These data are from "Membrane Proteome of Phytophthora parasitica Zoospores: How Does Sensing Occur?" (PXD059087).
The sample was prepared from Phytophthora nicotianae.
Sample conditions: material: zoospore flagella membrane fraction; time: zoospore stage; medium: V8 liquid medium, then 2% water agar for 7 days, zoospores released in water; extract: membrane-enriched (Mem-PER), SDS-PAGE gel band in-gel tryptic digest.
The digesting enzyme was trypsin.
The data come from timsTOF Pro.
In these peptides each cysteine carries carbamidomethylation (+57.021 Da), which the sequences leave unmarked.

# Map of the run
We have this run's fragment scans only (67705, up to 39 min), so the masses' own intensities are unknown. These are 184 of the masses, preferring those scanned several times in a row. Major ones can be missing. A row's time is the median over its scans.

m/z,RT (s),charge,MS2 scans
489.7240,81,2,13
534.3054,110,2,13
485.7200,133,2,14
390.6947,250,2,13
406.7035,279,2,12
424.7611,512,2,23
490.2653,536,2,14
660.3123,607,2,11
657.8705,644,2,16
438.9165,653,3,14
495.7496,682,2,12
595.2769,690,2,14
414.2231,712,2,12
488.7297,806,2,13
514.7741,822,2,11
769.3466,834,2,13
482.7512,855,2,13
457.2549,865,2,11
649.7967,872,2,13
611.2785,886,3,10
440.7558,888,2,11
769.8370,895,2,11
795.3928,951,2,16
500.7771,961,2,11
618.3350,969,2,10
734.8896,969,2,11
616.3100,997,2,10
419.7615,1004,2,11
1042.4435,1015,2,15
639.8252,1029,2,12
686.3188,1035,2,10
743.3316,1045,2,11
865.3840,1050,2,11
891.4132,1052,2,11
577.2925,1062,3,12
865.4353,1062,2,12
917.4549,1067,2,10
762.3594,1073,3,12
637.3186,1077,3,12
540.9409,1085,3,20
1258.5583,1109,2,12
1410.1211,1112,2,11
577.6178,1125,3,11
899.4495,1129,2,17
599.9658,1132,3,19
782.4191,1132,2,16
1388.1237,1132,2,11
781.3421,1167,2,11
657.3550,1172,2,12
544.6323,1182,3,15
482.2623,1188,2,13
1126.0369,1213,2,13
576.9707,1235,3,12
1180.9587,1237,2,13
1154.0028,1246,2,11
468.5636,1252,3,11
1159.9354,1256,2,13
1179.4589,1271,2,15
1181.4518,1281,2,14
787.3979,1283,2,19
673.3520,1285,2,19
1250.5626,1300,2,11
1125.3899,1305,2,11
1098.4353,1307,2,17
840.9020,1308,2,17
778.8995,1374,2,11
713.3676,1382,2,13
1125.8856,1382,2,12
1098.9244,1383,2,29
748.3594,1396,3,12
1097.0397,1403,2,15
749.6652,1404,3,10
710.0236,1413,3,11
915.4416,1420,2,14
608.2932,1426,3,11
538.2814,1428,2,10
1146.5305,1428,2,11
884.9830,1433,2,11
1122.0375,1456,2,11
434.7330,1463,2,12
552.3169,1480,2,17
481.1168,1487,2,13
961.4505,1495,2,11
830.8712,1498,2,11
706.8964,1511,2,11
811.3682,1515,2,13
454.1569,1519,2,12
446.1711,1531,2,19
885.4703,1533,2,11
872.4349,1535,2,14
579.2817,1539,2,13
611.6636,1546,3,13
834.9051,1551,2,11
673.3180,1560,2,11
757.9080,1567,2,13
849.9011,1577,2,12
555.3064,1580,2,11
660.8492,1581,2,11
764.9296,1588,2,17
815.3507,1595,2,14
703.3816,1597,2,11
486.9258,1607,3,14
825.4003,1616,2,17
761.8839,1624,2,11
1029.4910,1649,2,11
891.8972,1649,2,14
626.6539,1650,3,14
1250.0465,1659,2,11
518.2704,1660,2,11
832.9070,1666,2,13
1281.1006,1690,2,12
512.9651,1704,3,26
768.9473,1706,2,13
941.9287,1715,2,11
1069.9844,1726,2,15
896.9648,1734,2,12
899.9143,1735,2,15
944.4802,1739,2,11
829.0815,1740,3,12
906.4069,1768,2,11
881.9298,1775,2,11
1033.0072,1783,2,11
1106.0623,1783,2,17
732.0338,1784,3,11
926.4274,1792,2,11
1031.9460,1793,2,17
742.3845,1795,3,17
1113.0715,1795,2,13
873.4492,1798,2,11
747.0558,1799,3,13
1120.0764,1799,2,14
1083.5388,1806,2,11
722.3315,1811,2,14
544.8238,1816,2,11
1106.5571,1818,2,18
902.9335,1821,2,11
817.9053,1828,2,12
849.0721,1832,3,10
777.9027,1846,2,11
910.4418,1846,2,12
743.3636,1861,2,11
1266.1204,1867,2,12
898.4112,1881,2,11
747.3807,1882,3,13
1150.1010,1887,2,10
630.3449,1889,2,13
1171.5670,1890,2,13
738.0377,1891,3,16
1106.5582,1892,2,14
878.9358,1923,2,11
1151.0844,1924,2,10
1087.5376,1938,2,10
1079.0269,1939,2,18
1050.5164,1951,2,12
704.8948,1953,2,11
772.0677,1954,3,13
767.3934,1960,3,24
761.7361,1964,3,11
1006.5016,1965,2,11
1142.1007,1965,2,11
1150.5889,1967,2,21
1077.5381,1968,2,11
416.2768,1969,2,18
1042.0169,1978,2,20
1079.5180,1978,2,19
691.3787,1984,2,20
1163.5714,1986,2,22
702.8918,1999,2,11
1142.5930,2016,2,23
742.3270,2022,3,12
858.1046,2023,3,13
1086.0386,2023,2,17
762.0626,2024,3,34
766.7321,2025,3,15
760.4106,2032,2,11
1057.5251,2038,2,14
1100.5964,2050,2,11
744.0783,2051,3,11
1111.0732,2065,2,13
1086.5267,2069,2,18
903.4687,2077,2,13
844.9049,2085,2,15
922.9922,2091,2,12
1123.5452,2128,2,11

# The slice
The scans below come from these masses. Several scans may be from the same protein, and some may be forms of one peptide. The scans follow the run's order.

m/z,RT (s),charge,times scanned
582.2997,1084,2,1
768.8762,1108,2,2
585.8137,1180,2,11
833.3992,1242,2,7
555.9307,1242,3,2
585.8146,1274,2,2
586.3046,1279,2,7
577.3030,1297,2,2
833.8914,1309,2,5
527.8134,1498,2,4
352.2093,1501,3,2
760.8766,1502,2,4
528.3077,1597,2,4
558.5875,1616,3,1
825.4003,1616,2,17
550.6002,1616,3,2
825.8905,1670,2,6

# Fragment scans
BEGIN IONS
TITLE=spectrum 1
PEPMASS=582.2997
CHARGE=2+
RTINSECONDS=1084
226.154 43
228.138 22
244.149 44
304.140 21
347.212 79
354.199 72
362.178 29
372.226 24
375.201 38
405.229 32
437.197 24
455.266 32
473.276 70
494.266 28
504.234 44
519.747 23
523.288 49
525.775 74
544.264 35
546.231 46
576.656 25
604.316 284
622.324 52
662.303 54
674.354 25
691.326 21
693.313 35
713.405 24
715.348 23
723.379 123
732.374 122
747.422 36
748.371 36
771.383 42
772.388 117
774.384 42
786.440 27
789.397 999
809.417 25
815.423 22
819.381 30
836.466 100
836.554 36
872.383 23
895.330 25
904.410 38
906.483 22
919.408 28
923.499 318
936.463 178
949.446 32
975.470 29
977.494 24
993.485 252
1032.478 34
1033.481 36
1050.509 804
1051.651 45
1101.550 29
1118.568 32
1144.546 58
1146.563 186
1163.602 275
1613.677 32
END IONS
Top hit: IGGFGQMTQPK
Est. probability: 0.99
Assigned peaks: 226.154 is y2-18; 228.138 is b3; 347.212 is a4; 372.226 is y3; 375.201 is b4; 455.266 is y4-18; 473.276 is y4; 604.316 is y5; 691.326 is b7; 715.348 is y6-17; 732.374 is y6; 771.383 is y7-18; 789.397 is y7; 936.463 is y8; 975.470 is y9-18; 993.485 is y9; 1033.481 is y10-17; 1050.509 is y10

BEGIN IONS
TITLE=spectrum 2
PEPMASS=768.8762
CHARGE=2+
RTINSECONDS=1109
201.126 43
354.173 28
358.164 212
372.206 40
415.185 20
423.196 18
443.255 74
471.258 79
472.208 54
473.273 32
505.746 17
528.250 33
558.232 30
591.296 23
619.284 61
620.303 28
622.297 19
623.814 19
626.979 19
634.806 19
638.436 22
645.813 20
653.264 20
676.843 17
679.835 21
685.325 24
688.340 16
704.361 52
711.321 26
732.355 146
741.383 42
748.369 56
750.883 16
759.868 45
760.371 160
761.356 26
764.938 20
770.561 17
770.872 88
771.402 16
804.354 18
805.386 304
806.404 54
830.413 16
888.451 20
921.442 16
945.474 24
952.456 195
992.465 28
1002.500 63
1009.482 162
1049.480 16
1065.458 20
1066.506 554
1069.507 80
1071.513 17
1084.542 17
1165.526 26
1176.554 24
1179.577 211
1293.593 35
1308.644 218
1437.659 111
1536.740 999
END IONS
Top hit: VEEIGGFGQM[Oxidation]TQPK
Est. probability: 0.99
Assigned peaks: 201.126 is a2; 358.164 is b3; 473.273 is y4; 620.303 is y5; 645.813 is y12-18^2+; 704.361 is a7; 732.355 is b7; 748.369 is y6; 759.868 is precursor-18^2+; 760.371 is precursor-17^2+; 805.386 is y7; 952.456 is y8; 992.465 is y9-17; 1002.500 is y10-64; 1009.482 is y9; 1049.480 is y10-17; 1066.506 is y10; 1165.526 is b11; 1179.577 is y11; 1293.593 is b12; 1308.644 is y12; 1437.659 is y13; 1536.740 is precursor

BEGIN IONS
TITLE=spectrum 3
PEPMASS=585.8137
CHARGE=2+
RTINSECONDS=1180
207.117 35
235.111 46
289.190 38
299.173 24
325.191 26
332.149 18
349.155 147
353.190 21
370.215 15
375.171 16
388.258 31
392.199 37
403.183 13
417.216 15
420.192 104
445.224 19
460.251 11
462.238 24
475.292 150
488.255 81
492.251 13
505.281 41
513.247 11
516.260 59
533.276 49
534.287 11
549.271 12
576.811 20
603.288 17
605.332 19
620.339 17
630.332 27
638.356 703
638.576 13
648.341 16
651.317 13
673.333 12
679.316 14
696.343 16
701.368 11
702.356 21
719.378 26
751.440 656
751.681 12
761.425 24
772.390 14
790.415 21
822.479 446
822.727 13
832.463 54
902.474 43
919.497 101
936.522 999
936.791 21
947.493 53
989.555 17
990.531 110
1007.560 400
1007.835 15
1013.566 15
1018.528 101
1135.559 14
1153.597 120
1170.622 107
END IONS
Top hit: YANALYSVAAK
Est. probability: 0.99
Assigned peaks: 207.117 is a2; 235.111 is b2; 289.190 is y3; 299.173 is int NAL; 349.155 is b3; 388.258 is y4; 392.199 is a4; 420.192 is b4; 460.251 is y9-17^2+; 462.238 is int NALY; 475.292 is y5; 505.281 is a5; 533.276 is b5; 576.811 is precursor-18^2+; 620.339 is y6-18; 638.356 is y6; 679.316 is b6-17; 696.343 is b6; 751.440 is y7; 822.479 is y8; 919.497 is y9-17; 936.522 is y9; 989.555 is y10-18; 990.531 is y10-17; 1007.560 is y10; 1170.622 is precursor

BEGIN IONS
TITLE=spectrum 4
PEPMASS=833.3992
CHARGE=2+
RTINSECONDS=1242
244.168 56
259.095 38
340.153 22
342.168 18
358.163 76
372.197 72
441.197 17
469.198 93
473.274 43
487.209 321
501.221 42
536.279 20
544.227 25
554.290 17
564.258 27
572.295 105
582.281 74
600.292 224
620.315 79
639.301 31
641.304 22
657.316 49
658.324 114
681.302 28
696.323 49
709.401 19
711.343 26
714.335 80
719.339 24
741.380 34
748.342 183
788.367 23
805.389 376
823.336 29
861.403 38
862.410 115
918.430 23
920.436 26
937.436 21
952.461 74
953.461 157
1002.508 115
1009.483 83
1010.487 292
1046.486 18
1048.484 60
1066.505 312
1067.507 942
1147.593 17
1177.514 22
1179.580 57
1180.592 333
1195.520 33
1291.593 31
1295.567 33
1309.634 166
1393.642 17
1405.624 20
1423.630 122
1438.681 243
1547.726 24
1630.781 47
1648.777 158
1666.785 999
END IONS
Relative to scan 2, this peptide measures about 129.05 Da heavier. The peaks in common include that scan's y4, y5, y7, y8, y9, y10 and y11. Shifted by that mass: that scan's b3 to 487.209 (b4 here), b7 to 861.403 (b8 here).
Top hit: EVEEIGGFGQM[Oxidation]TQPK
Est. probability: 0.99
Assigned peaks: 244.168 is y2; 340.153 is b3-18; 358.163 is b3; 469.198 is b4-18; 473.274 is y4; 487.209 is b4; 572.295 is a5; 582.281 is b5-18; 600.292 is b5; 620.315 is y5; 639.301 is b6-18; 657.316 is b6; 696.323 is b7-18; 714.335 is b7; 719.339 is y13^2+; 788.367 is y7-17; 805.389 is y7; 861.403 is b8; 918.430 is b9; 952.461 is y8; 1002.508 is y10-64; 1009.483 is y9; 1046.486 is b10; 1048.484 is y10-18; 1066.505 is y10; 1179.580 is y11

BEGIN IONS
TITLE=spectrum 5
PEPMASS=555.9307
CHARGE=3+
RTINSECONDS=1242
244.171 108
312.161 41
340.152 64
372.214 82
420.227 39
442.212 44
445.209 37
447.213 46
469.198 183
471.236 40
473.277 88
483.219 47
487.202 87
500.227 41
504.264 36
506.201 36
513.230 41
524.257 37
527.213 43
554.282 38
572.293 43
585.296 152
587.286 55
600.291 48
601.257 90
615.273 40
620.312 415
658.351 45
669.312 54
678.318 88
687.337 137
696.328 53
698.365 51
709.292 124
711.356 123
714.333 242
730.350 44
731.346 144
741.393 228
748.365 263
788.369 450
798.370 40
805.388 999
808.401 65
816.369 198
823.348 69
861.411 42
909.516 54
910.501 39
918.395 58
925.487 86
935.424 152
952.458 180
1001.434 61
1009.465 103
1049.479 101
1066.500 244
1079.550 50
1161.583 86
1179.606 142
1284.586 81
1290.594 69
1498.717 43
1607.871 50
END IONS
The same neutral mass as scan 4, in a different charge state and at about the same time. Recurring here: that scan's b8, y4, y5, y7, y8, y9, y10 and y11.
Top hit: EVEEIGGFGQM[Oxidation]TQPK
Est. probability: 0.99
Assigned peaks: 340.152 is b3-18; 469.198 is b4-18; 473.277 is y4; 487.202 is b4; 572.293 is a5; 600.291 is b5; 620.312 is y5; 696.328 is b7-18; 714.333 is b7; 730.350 is y6-18; 731.346 is y6-17; 741.393 is y7-64; 748.365 is y6; 788.369 is y7-17; 805.388 is y7; 861.411 is b8; 935.424 is y8-17; 952.458 is y8; 1009.465 is y9; 1049.479 is y10-17; 1066.500 is y10; 1161.583 is y11-18; 1179.606 is y11; 1290.594 is y12-18

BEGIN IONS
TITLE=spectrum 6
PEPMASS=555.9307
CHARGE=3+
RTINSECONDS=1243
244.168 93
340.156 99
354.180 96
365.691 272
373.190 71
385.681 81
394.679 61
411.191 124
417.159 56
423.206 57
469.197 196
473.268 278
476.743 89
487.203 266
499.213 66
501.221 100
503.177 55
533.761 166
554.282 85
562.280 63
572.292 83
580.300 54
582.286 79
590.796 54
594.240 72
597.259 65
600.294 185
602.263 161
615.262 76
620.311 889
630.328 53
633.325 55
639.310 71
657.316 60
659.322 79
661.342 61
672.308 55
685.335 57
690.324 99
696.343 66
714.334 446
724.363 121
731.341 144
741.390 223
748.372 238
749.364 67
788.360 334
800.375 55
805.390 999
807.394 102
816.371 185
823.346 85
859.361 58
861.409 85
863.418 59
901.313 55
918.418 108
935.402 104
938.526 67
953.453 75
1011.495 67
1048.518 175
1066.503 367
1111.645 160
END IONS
The same precursor as scan 5 and at about the same time. Shared peaks include that scan's b5, b7, b8, y4, y5, y6, y7 and y10.
Top hit: EVEEIGGFGQM[Oxidation]TQPK
Est. probability: 0.99
Assigned peaks: 244.168 is y2; 340.156 is b3-18; 394.679 is y7-17^2+; 469.197 is b4-18; 473.268 is y4; 476.743 is y8^2+; 487.203 is b4; 533.761 is y10^2+; 572.292 is a5; 582.286 is b5-18; 600.294 is b5; 620.311 is y5; 639.310 is b6-18; 657.316 is b6; 714.334 is b7; 731.341 is y6-17; 741.390 is y7-64; 748.372 is y6; 788.360 is y7-17; 805.390 is y7; 861.409 is b8; 918.418 is b9; 1066.503 is y10

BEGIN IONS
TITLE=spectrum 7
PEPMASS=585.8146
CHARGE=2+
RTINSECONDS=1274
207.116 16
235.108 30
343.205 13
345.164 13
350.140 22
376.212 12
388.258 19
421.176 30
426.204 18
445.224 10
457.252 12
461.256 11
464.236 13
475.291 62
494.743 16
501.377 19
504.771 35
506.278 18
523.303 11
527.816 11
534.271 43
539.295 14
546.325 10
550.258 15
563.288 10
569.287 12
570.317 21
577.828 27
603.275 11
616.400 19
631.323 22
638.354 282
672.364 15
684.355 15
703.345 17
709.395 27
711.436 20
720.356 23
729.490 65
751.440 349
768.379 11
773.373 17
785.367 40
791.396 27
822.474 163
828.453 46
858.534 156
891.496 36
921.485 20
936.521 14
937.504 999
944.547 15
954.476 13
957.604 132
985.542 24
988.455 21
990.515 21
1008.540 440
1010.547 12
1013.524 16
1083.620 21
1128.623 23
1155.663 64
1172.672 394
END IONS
The same precursor as scan 3, but 2 min later. Shared peaks include that scan's b2, y4, y5, y6, y7, y8 and y9.
Top hit: YANALYSVAAK
Est. probability: 0.99
Assigned peaks: 207.116 is a2; 235.108 is b2; 388.258 is y4; 475.291 is y5; 638.354 is y6; 751.440 is y7; 822.474 is y8; 936.521 is y9

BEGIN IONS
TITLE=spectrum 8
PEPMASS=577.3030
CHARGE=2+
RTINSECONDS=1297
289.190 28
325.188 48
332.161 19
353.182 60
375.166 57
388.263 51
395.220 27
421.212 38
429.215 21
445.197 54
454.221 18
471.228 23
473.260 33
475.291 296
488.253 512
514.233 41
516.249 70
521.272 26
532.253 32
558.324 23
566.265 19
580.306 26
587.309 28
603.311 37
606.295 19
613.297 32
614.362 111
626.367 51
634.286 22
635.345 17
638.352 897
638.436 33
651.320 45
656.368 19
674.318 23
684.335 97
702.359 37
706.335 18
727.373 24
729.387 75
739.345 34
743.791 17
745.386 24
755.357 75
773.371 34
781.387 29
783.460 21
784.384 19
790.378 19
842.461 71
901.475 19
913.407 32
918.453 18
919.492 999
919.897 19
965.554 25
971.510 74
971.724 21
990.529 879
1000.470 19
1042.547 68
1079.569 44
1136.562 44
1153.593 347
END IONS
Compared with scan 3, the neutral mass is about 17.02 Da lighter. Shared peaks include that scan's y3, y4, y5 and y6. Moved by the same mass: scan 3's b5 to 516.249, y9 to 919.492, y10 to 990.529.
Top hit: YAN[Ammonia-loss]ALYSVAAK
Est. probability: 0.70
Assigned peaks: 289.190 is y3; 353.182 is int AN[Ammonia-loss]AL; 388.263 is y4; 421.212 is int YSVA; 475.291 is y5; 488.253 is a5; 516.249 is b5; 638.352 is y6; 901.475 is y9-18; 918.453 is b9-18; 919.492 is y9; 990.529 is y10; 1153.593 is precursor

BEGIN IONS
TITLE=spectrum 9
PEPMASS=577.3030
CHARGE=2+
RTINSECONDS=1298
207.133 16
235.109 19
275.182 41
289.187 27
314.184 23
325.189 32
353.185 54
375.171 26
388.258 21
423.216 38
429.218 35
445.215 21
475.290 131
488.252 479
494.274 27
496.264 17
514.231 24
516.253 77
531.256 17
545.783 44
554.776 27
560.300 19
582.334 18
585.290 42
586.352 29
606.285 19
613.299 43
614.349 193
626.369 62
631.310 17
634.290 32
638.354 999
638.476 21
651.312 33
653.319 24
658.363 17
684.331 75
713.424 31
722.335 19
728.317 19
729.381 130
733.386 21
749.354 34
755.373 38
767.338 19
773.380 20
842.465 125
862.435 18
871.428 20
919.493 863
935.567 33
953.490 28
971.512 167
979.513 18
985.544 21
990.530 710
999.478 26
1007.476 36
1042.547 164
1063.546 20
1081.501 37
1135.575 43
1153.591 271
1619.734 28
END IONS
Against scan 3, this peptide measures about 17.02 Da lighter. The peaks in common include that scan's b2, y3, y4, y5 and y6. Moved by the same mass: that scan's b5 to 516.253, y9 to 919.493, y10 to 990.530.
Top hit: YAN[Ammonia-loss]ALYSVAAK
Est. probability: 0.70
Assigned peaks: 235.109 is b2; 289.187 is y3; 353.185 is int AN[Ammonia-loss]AL; 388.258 is y4; 475.290 is y5; 488.252 is a5; 516.253 is b5; 638.354 is y6; 919.493 is y9; 990.530 is y10; 1153.591 is precursor

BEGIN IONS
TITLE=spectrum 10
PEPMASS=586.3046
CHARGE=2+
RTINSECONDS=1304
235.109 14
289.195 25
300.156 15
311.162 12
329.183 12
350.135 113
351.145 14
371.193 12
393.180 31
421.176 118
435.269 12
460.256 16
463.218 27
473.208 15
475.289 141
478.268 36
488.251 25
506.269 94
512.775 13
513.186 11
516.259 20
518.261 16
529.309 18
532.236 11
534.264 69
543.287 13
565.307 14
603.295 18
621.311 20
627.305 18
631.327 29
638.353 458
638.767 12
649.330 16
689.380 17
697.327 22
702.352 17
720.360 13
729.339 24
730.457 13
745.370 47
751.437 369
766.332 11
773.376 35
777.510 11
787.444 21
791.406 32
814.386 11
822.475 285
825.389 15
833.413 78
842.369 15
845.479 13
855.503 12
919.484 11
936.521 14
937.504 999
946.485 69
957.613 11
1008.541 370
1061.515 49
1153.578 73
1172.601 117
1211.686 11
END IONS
Relative to scan 7, this peptide measures about 0.98 Da heavier. Recurring here: that scan's b2, y5, y6, y7 and y8. Shifted by that mass: that scan's y9 to 937.504.
Top hit: YAN[Deamidated]ALYSVAAK
Est. probability: 0.99
Assigned peaks: 235.109 is b2; 300.156 is int N[Deamidated]AL; 329.183 is int SVAA; 350.135 is b3; 371.193 is int AN[Deamidated]AL; 393.180 is a4; 421.176 is b4; 460.256 is y9-18^2+; 463.218 is int N[Deamidated]ALY; 475.289 is y5; 534.264 is b5; 638.353 is y6; 697.327 is b6; 751.437 is y7; 822.475 is y8; 919.484 is y9-18; 937.504 is y9; 1008.541 is y10

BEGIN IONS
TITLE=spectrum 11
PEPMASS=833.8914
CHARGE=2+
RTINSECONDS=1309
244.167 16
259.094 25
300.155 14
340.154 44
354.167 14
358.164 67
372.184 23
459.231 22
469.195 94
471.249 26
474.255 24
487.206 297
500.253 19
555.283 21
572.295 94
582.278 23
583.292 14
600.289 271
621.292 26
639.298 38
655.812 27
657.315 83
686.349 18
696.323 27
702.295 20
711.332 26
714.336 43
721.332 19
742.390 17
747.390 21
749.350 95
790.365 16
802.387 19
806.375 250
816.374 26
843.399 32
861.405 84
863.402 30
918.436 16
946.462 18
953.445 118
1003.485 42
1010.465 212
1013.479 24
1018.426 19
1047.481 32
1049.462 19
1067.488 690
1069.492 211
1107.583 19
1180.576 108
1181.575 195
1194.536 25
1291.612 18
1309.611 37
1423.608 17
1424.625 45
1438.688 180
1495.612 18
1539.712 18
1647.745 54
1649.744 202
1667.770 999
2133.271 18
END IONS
Relative to scan 4, this peptide measures about 0.98 Da heavier. Shared peaks include scan 4's b3, b4, b5, b6, b7, b8, b9 and y2. Moved by the same mass: that scan's y4 to 474.255, y5 to 621.292, y7 to 806.375, y8 to 953.445, y9 to 1010.465.
Top hit: EVEEIGGFGQM[Oxidation]TQ[Deamidated]PK
Est. probability: 0.95
Assigned peaks: 244.167 is y2; 259.094 is int EE; 300.155 is int EIG; 340.154 is b3-18; 358.164 is b3; 469.195 is b4-18; 471.249 is int VEEI; 474.255 is y4; 487.206 is b4; 572.295 is a5; 582.278 is b5-18; 600.289 is b5; 621.292 is y5; 639.298 is b6-18; 657.315 is b6; 696.323 is b7-18; 711.332 is y13-17^2+; 714.336 is b7; 749.350 is y6; 806.375 is y7; 843.399 is b8-18; 861.405 is b8; 918.436 is b9; 946.462 is y9-64; 953.445 is y8; 1003.485 is y10-64; 1010.465 is y9; 1049.462 is y10-18; 1067.488 is y10; 1180.576 is y11; 1291.612 is y12-18; 1309.611 is y12; 1423.608 is b13

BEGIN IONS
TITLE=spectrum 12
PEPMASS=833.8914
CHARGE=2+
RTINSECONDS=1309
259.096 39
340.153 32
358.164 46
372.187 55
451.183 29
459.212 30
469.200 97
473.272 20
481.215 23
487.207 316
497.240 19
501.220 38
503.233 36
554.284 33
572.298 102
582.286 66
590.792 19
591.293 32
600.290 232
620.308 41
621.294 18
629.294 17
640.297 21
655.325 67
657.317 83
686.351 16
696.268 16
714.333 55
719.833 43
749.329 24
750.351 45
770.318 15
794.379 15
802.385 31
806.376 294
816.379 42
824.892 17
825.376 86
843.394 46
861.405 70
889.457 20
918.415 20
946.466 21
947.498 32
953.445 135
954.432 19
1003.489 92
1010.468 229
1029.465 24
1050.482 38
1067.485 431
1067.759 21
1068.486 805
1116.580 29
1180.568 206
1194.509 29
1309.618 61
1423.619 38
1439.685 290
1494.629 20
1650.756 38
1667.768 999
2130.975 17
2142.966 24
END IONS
Same precursor as scan 11 and at about the same time. A modification may sit on another residue here, which would move the fragments between the two sites. Shared peaks include scan 11's b9, b13, y7, y8, y9, y10, y11 and y12.
Top hit: EVEEIGGFGQ[Deamidated]M[Oxidation]TQPK
Est. probability: 0.98
Assigned peaks: 259.096 is int EE; 340.153 is b3-18; 358.164 is b3; 459.212 is a4; 469.200 is b4-18; 473.272 is y4; 487.207 is b4; 572.298 is a5; 582.286 is b5-18; 590.792 is y11^2+; 600.290 is b5; 620.308 is y5; 657.317 is b6; 714.333 is b7; 719.833 is y13^2+; 806.376 is y7; 824.892 is precursor-18^2+; 825.376 is precursor-17^2+; 843.394 is b8-18; 861.405 is b8; 918.415 is b9; 946.466 is y9-64; 953.445 is y8; 1003.489 is y10-64; 1010.468 is y9; 1029.465 is b10-18; 1067.485 is y10; 1116.580 is y11-64; 1180.568 is y11; 1194.509 is b11; 1309.618 is y12; 1423.619 is b13

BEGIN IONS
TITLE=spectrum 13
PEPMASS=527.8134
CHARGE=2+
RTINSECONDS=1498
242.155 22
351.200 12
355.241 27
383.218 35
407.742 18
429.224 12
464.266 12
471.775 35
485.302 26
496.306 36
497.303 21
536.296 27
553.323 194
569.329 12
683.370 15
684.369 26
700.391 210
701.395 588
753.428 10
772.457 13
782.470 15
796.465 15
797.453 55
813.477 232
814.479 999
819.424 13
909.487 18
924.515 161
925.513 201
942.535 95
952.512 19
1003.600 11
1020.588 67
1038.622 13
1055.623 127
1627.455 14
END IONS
Top hit: LQLFGLHAR
Est. probability: 0.99
Assigned peaks: 242.155 is b2; 355.241 is b3; 383.218 is y3; 496.306 is y4; 536.296 is y5-17; 553.323 is y5; 683.370 is y6-17; 700.391 is y6; 796.465 is y7-17; 813.477 is y7; 924.515 is y8-17

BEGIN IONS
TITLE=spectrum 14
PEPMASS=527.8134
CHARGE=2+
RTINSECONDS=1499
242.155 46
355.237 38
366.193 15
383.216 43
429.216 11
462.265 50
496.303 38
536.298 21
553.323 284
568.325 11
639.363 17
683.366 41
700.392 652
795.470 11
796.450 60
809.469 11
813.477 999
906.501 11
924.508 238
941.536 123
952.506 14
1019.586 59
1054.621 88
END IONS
Same precursor as scan 13 and at about the same time. Shared peaks include scan 13's b3, y3, y4, y5, y6 and y7.
Top hit: LQLFGLHAR
Est. probability: 0.99
Assigned peaks: 355.237 is b3; 366.193 is y3-17; 383.216 is y3; 496.303 is y4; 536.298 is y5-17; 553.323 is y5; 683.366 is y6-17; 700.392 is y6; 796.450 is y7-17; 809.469 is b7; 813.477 is y7; 924.508 is y8-17; 941.536 is y8; 1054.621 is precursor

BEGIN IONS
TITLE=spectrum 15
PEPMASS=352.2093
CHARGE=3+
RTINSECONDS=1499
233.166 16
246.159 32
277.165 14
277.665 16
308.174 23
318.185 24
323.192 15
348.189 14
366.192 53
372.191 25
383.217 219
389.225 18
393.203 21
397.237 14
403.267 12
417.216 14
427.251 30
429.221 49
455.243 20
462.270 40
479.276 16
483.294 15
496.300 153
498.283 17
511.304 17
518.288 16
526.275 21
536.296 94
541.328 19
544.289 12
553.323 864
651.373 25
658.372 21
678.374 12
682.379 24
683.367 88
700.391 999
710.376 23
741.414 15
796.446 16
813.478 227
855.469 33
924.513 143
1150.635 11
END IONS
The same neutral mass as scan 13, in a different charge state and at about the same time. Recurring here: scan 13's y3, y4, y5, y6 and y7.
Top hit: LQLFGLHAR
Est. probability: 0.99
Assigned peaks: 246.159 is y2; 277.165 is y5^2+; 308.174 is int GLH; 318.185 is int LFG; 366.192 is y3-17; 383.217 is y3; 455.243 is int FGLH; 479.276 is y4-17; 496.300 is y4; 536.296 is y5-17; 553.323 is y5; 683.367 is y6-17; 700.391 is y6; 796.446 is y7-17; 813.478 is y7; 924.513 is y8-17

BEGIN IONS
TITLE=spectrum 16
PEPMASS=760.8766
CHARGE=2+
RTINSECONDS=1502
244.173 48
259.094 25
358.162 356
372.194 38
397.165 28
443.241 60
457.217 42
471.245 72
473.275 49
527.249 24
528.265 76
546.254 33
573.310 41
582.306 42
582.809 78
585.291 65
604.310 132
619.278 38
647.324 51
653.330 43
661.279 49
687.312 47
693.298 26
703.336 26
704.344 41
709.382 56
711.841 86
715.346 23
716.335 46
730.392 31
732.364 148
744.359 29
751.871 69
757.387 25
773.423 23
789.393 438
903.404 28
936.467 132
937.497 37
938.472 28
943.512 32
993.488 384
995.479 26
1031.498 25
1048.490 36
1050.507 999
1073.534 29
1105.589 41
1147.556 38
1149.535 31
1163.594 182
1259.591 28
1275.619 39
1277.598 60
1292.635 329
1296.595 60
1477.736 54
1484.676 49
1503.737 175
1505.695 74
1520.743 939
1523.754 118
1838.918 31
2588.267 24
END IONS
Against scan 2, this peptide measures about 16.00 Da lighter. The peaks in common include that scan's b3, b7 and y4. Shifted by that mass: that scan's b11 to 1149.535, b12 to 1277.598, y5 to 604.310, y8 to 936.467, y9 to 993.488.
Top hit: VEEIGGFGQMTQPK
Est. probability: 0.99
Assigned peaks: 259.094 is int EE; 358.162 is b3; 471.245 is b4; 473.275 is y4; 528.265 is b5; 582.306 is y11^2+; 585.291 is b6; 604.310 is y5; 715.346 is y6-17; 732.364 is b7; 751.871 is precursor-18^2+; 789.393 is b8; 936.467 is y8; 993.488 is y9; 1048.490 is b10; 1050.507 is y10; 1149.535 is b11; 1163.594 is y11; 1259.591 is b12-18; 1275.619 is y12-17; 1277.598 is b12; 1292.635 is y12; 1520.743 is precursor

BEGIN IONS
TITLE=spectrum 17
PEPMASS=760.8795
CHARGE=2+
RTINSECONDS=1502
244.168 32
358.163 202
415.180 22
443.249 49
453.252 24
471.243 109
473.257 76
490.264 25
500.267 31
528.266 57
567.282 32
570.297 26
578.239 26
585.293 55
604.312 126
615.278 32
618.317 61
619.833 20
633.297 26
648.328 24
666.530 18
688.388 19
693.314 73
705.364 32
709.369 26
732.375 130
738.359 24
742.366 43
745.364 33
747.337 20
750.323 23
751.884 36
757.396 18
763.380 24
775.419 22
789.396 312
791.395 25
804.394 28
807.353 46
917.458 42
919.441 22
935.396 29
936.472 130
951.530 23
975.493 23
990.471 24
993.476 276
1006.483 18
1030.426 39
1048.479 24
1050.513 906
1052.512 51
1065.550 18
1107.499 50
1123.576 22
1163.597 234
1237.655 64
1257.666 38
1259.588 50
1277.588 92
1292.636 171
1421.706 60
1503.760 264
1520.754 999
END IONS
Same precursor as scan 16 and at about the same time. The peaks in common include scan 16's b10, b12, y5, y8, y9, y10, y11 and y12.
Top hit: VEEIGGFGQMTQPK
Est. probability: 0.99
Assigned peaks: 244.168 is y2; 358.163 is b3; 443.249 is a4; 471.243 is b4; 528.266 is b5; 567.282 is b6-18; 585.293 is b6; 604.312 is y5; 732.375 is y6; 751.884 is precursor-18^2+; 789.396 is y7; 919.441 is y8-17; 936.472 is y8; 993.476 is y9; 1048.479 is b10; 1050.513 is y10; 1163.597 is y11; 1259.588 is b12-18; 1277.588 is b12; 1292.636 is y12; 1520.754 is precursor

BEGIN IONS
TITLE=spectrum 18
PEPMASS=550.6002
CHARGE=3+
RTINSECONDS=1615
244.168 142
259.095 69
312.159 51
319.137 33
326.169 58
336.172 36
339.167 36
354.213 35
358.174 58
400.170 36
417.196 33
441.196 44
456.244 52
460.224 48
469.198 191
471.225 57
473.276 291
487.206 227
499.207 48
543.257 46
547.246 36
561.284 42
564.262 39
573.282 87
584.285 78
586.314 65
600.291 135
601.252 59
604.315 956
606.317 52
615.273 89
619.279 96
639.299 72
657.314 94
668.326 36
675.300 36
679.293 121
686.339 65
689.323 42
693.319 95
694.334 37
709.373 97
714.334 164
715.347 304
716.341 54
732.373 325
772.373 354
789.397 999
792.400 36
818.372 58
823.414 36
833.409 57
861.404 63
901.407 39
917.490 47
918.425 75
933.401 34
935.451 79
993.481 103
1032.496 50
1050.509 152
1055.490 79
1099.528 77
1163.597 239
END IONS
Against scan 5, the neutral mass is about 15.99 Da lighter. Recurring here: scan 5's b4, b5, b7, b8 and y4. Shifted by that mass: scan 5's y5 to 604.315, y6 to 732.373, y7 to 789.397, y9 to 993.481, y10 to 1050.509.
Top hit: EVEEIGGFGQMTQPK
Est. probability: 0.99
Assigned peaks: 244.168 is y2; 259.095 is int EE; 354.213 is y3-18; 358.174 is y6-17^2+; 456.244 is y4-17; 460.224 is y8-17^2+; 469.198 is b4-18; 473.276 is y4; 487.206 is b4; 600.291 is b5; 604.315 is y5; 639.299 is b6-18; 657.314 is b6; 686.339 is a7; 714.334 is b7; 715.347 is y6-17; 732.373 is y6; 772.373 is y7-17; 789.397 is y7; 833.409 is a8; 861.404 is b8; 918.425 is b9; 993.481 is y9; 1032.496 is y10-18; 1050.509 is y10; 1163.597 is y11

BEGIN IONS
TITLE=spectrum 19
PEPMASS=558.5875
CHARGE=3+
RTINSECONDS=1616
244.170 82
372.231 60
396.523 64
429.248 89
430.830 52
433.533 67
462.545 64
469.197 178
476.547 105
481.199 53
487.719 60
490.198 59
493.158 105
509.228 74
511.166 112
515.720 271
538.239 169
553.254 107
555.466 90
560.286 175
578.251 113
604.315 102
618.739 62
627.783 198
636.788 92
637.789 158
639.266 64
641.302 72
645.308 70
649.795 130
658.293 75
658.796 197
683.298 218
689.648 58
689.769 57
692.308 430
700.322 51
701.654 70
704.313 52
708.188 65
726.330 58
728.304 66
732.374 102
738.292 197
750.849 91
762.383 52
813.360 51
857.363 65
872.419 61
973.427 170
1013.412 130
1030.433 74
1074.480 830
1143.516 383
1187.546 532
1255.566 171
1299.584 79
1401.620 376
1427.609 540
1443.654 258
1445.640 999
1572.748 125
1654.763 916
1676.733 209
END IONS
Top hit: not identified

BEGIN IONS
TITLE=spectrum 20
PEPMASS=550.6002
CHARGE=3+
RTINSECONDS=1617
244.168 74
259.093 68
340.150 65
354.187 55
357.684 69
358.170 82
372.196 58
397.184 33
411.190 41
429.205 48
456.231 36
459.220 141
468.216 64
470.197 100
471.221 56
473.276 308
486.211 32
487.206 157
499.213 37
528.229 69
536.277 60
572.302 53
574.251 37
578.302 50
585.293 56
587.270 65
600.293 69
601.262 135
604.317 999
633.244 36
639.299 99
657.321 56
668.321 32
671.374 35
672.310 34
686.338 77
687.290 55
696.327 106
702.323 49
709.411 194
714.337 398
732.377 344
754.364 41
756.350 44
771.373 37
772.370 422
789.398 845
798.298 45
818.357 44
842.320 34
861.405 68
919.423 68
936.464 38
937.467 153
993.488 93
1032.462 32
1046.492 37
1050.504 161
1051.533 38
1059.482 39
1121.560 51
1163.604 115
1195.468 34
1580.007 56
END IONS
The same precursor as scan 18 and at about the same time. Shared peaks include that scan's y2, y4, y5, y6, y7, y9, y10 and y11.
Top hit: EVEEIGGFGQMTQPK
Est. probability: 0.99
Assigned peaks: 244.168 is y2; 259.093 is int EE; 340.150 is b3-18; 357.684 is y6-18^2+; 429.205 is int EEIG; 473.276 is y4; 487.206 is b4; 600.293 is b5; 604.317 is y5; 639.299 is b6-18; 657.321 is b6; 686.338 is a7; 696.327 is b7-18; 714.337 is b7; 732.377 is y6; 772.370 is y7-17; 789.398 is y7; 861.405 is b8; 936.464 is y8; 993.488 is y9; 1046.492 is b10; 1050.504 is y10; 1163.604 is y11

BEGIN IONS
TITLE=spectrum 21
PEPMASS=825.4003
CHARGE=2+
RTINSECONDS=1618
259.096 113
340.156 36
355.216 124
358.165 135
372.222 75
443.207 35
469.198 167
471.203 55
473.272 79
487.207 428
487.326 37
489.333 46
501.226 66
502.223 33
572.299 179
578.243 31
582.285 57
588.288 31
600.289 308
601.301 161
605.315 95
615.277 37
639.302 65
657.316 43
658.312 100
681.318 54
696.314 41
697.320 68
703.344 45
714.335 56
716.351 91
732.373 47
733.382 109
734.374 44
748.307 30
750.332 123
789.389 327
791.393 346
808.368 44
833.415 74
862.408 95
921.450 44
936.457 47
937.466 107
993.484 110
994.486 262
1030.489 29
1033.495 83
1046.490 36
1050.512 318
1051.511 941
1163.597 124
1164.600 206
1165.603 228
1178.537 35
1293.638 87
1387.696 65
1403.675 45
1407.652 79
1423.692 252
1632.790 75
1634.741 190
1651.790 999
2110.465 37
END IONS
The same neutral mass as scan 18, in a different charge state and at about the same time. The peaks in common include that scan's b6, b7, y4, y6, y7, y9, y10 and y11.
Top hit: EVEEIGGFGQMTQPK
Est. probability: 0.99
Assigned peaks: 340.156 is b3-18; 358.165 is b3; 372.222 is y3; 469.198 is b4-18; 473.272 is y4; 487.207 is b4; 572.299 is a5; 582.285 is b5-18; 600.289 is b5; 639.302 is b6-18; 657.316 is b6; 696.314 is b7-18; 714.335 is b7; 732.373 is y6; 789.389 is y7; 936.457 is y8; 993.484 is y9; 1033.495 is y10-17; 1046.490 is b10; 1050.512 is y10; 1163.597 is y11; 1403.675 is y13-18

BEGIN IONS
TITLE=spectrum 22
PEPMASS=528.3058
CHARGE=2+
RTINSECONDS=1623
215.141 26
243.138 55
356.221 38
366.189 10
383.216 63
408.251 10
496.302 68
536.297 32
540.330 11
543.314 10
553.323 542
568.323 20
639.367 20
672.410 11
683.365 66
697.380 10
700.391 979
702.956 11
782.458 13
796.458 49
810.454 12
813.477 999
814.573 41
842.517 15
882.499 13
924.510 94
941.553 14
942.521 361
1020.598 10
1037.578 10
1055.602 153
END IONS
Relative to scan 13, the neutral mass is about 0.98 Da heavier. Shared peaks include scan 13's y3, y4, y5, y6 and y7. Shifted by that mass: scan 13's b2 to 243.138, b3 to 356.221.
Top hit: LQ[Deamidated]LFGLHAR
Est. probability: 0.99
Assigned peaks: 215.141 is a2; 243.138 is b2; 356.221 is b3; 366.189 is y3-17; 383.216 is y3; 496.302 is y4; 536.297 is y5-17; 553.323 is y5; 683.365 is y6-17; 700.391 is y6; 782.458 is a7; 796.458 is y7-17; 810.454 is b7; 813.477 is y7; 942.521 is y8; 1055.602 is precursor

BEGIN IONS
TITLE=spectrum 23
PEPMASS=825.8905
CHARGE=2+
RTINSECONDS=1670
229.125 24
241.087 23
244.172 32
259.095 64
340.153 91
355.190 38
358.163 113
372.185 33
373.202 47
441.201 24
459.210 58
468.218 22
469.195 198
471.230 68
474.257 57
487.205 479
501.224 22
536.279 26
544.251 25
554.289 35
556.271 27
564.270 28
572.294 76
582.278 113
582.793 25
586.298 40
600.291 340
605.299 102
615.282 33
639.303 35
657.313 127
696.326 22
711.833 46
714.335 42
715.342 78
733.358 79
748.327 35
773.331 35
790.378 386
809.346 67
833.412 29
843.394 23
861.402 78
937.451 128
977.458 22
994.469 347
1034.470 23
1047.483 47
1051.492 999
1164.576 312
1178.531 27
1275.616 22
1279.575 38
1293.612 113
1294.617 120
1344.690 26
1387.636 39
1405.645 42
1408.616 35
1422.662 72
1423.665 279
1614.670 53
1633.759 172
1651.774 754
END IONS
Against scan 21, this peptide measures about 0.98 Da heavier. Shared peaks include scan 21's b3, b4, b5, b6 and b7. Moved by the same mass: scan 21's y4 to 474.257, y6 to 733.358, y7 to 790.378, y8 to 937.451, y9 to 994.469.
Top hit: EVEEIGGFGQMTQ[Deamidated]PK
Est. probability: 0.98
Assigned peaks: 259.095 is int EE; 340.153 is b3-18; 358.163 is b3; 459.210 is a4; 469.195 is b4-18; 474.257 is y4; 487.205 is b4; 572.294 is a5; 582.278 is b5-18; 582.793 is y11^2+; 600.291 is b5; 605.299 is y5; 639.303 is b6-18; 657.313 is b6; 696.326 is b7-18; 711.833 is y13^2+; 714.335 is b7; 715.342 is y6-18; 733.358 is y6; 790.378 is y7; 833.412 is a8; 843.394 is b8-18; 861.402 is b8; 937.451 is y8; 994.469 is y9; 1034.470 is y10-17; 1051.492 is y10; 1164.576 is y11; 1275.616 is y12-18; 1293.612 is y12; 1294.617 is y12 13C; 1405.645 is y13-17; 1422.662 is y13

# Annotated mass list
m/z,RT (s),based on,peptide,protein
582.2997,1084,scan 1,IGGFGQMTQPK,"ATP synthase F1, delta subunit (W2HKT2)"
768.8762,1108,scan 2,VEEIGGFGQM[Oxidation]TQPK,"ATP synthase F1, delta subunit (W2HKT2)"
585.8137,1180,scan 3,YANALYSVAAK,"ATP synthase F1, delta subunit (W2HKT2)"
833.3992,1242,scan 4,EVEEIGGFGQM[Oxidation]TQPK,"ATP synthase F1, delta subunit (W2HKT2)"
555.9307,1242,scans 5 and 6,EVEEIGGFGQM[Oxidation]TQPK,"ATP synthase F1, delta subunit (W2HKT2)"
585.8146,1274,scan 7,YANALYSVAAK,"ATP synthase F1, delta subunit (W2HKT2)"
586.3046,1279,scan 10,YAN[Deamidated]ALYSVAAK,"ATP synthase F1, delta subunit (W2HKT2)"
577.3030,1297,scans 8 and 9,YAN[Ammonia-loss]ALYSVAAK (uncertain),"ATP synthase F1, delta subunit (W2HKT2), if the peptide is right"
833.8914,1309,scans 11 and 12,EVEEIGGFGQ[Deamidated]M[Oxidation]TQPK,"ATP synthase F1, delta subunit (W2HKT2)"
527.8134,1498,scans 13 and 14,LQLFGLHAR,"ATP synthase F1, delta subunit (W2HKT2)"
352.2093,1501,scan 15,LQLFGLHAR,"ATP synthase F1, delta subunit (W2HKT2)"
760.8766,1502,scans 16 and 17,VEEIGGFGQMTQPK,"ATP synthase F1, delta subunit (W2HKT2)"
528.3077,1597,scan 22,LQ[Deamidated]LFGLHAR,"ATP synthase F1, delta subunit (W2HKT2)"
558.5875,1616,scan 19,unassigned,-
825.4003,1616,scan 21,EVEEIGGFGQMTQPK,"ATP synthase F1, delta subunit (W2HKT2)"
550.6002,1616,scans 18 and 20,EVEEIGGFGQMTQPK,"ATP synthase F1, delta subunit (W2HKT2)"
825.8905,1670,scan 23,EVEEIGGFGQMTQ[Deamidated]PK,"ATP synthase F1, delta subunit (W2HKT2)"

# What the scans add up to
- Scans 1, 2, 3, 4, 5, 6, 7, 10, 11, 12, 13, 14, 15, 16, 17, 18, 20, 21, 22 and 23: 5 peptides of ATP synthase F1, delta subunit (AM587_10004039, W2HKT2). These scans cover residues 32-66 of its 231 residues. Scans 8 and 9 may belong here too.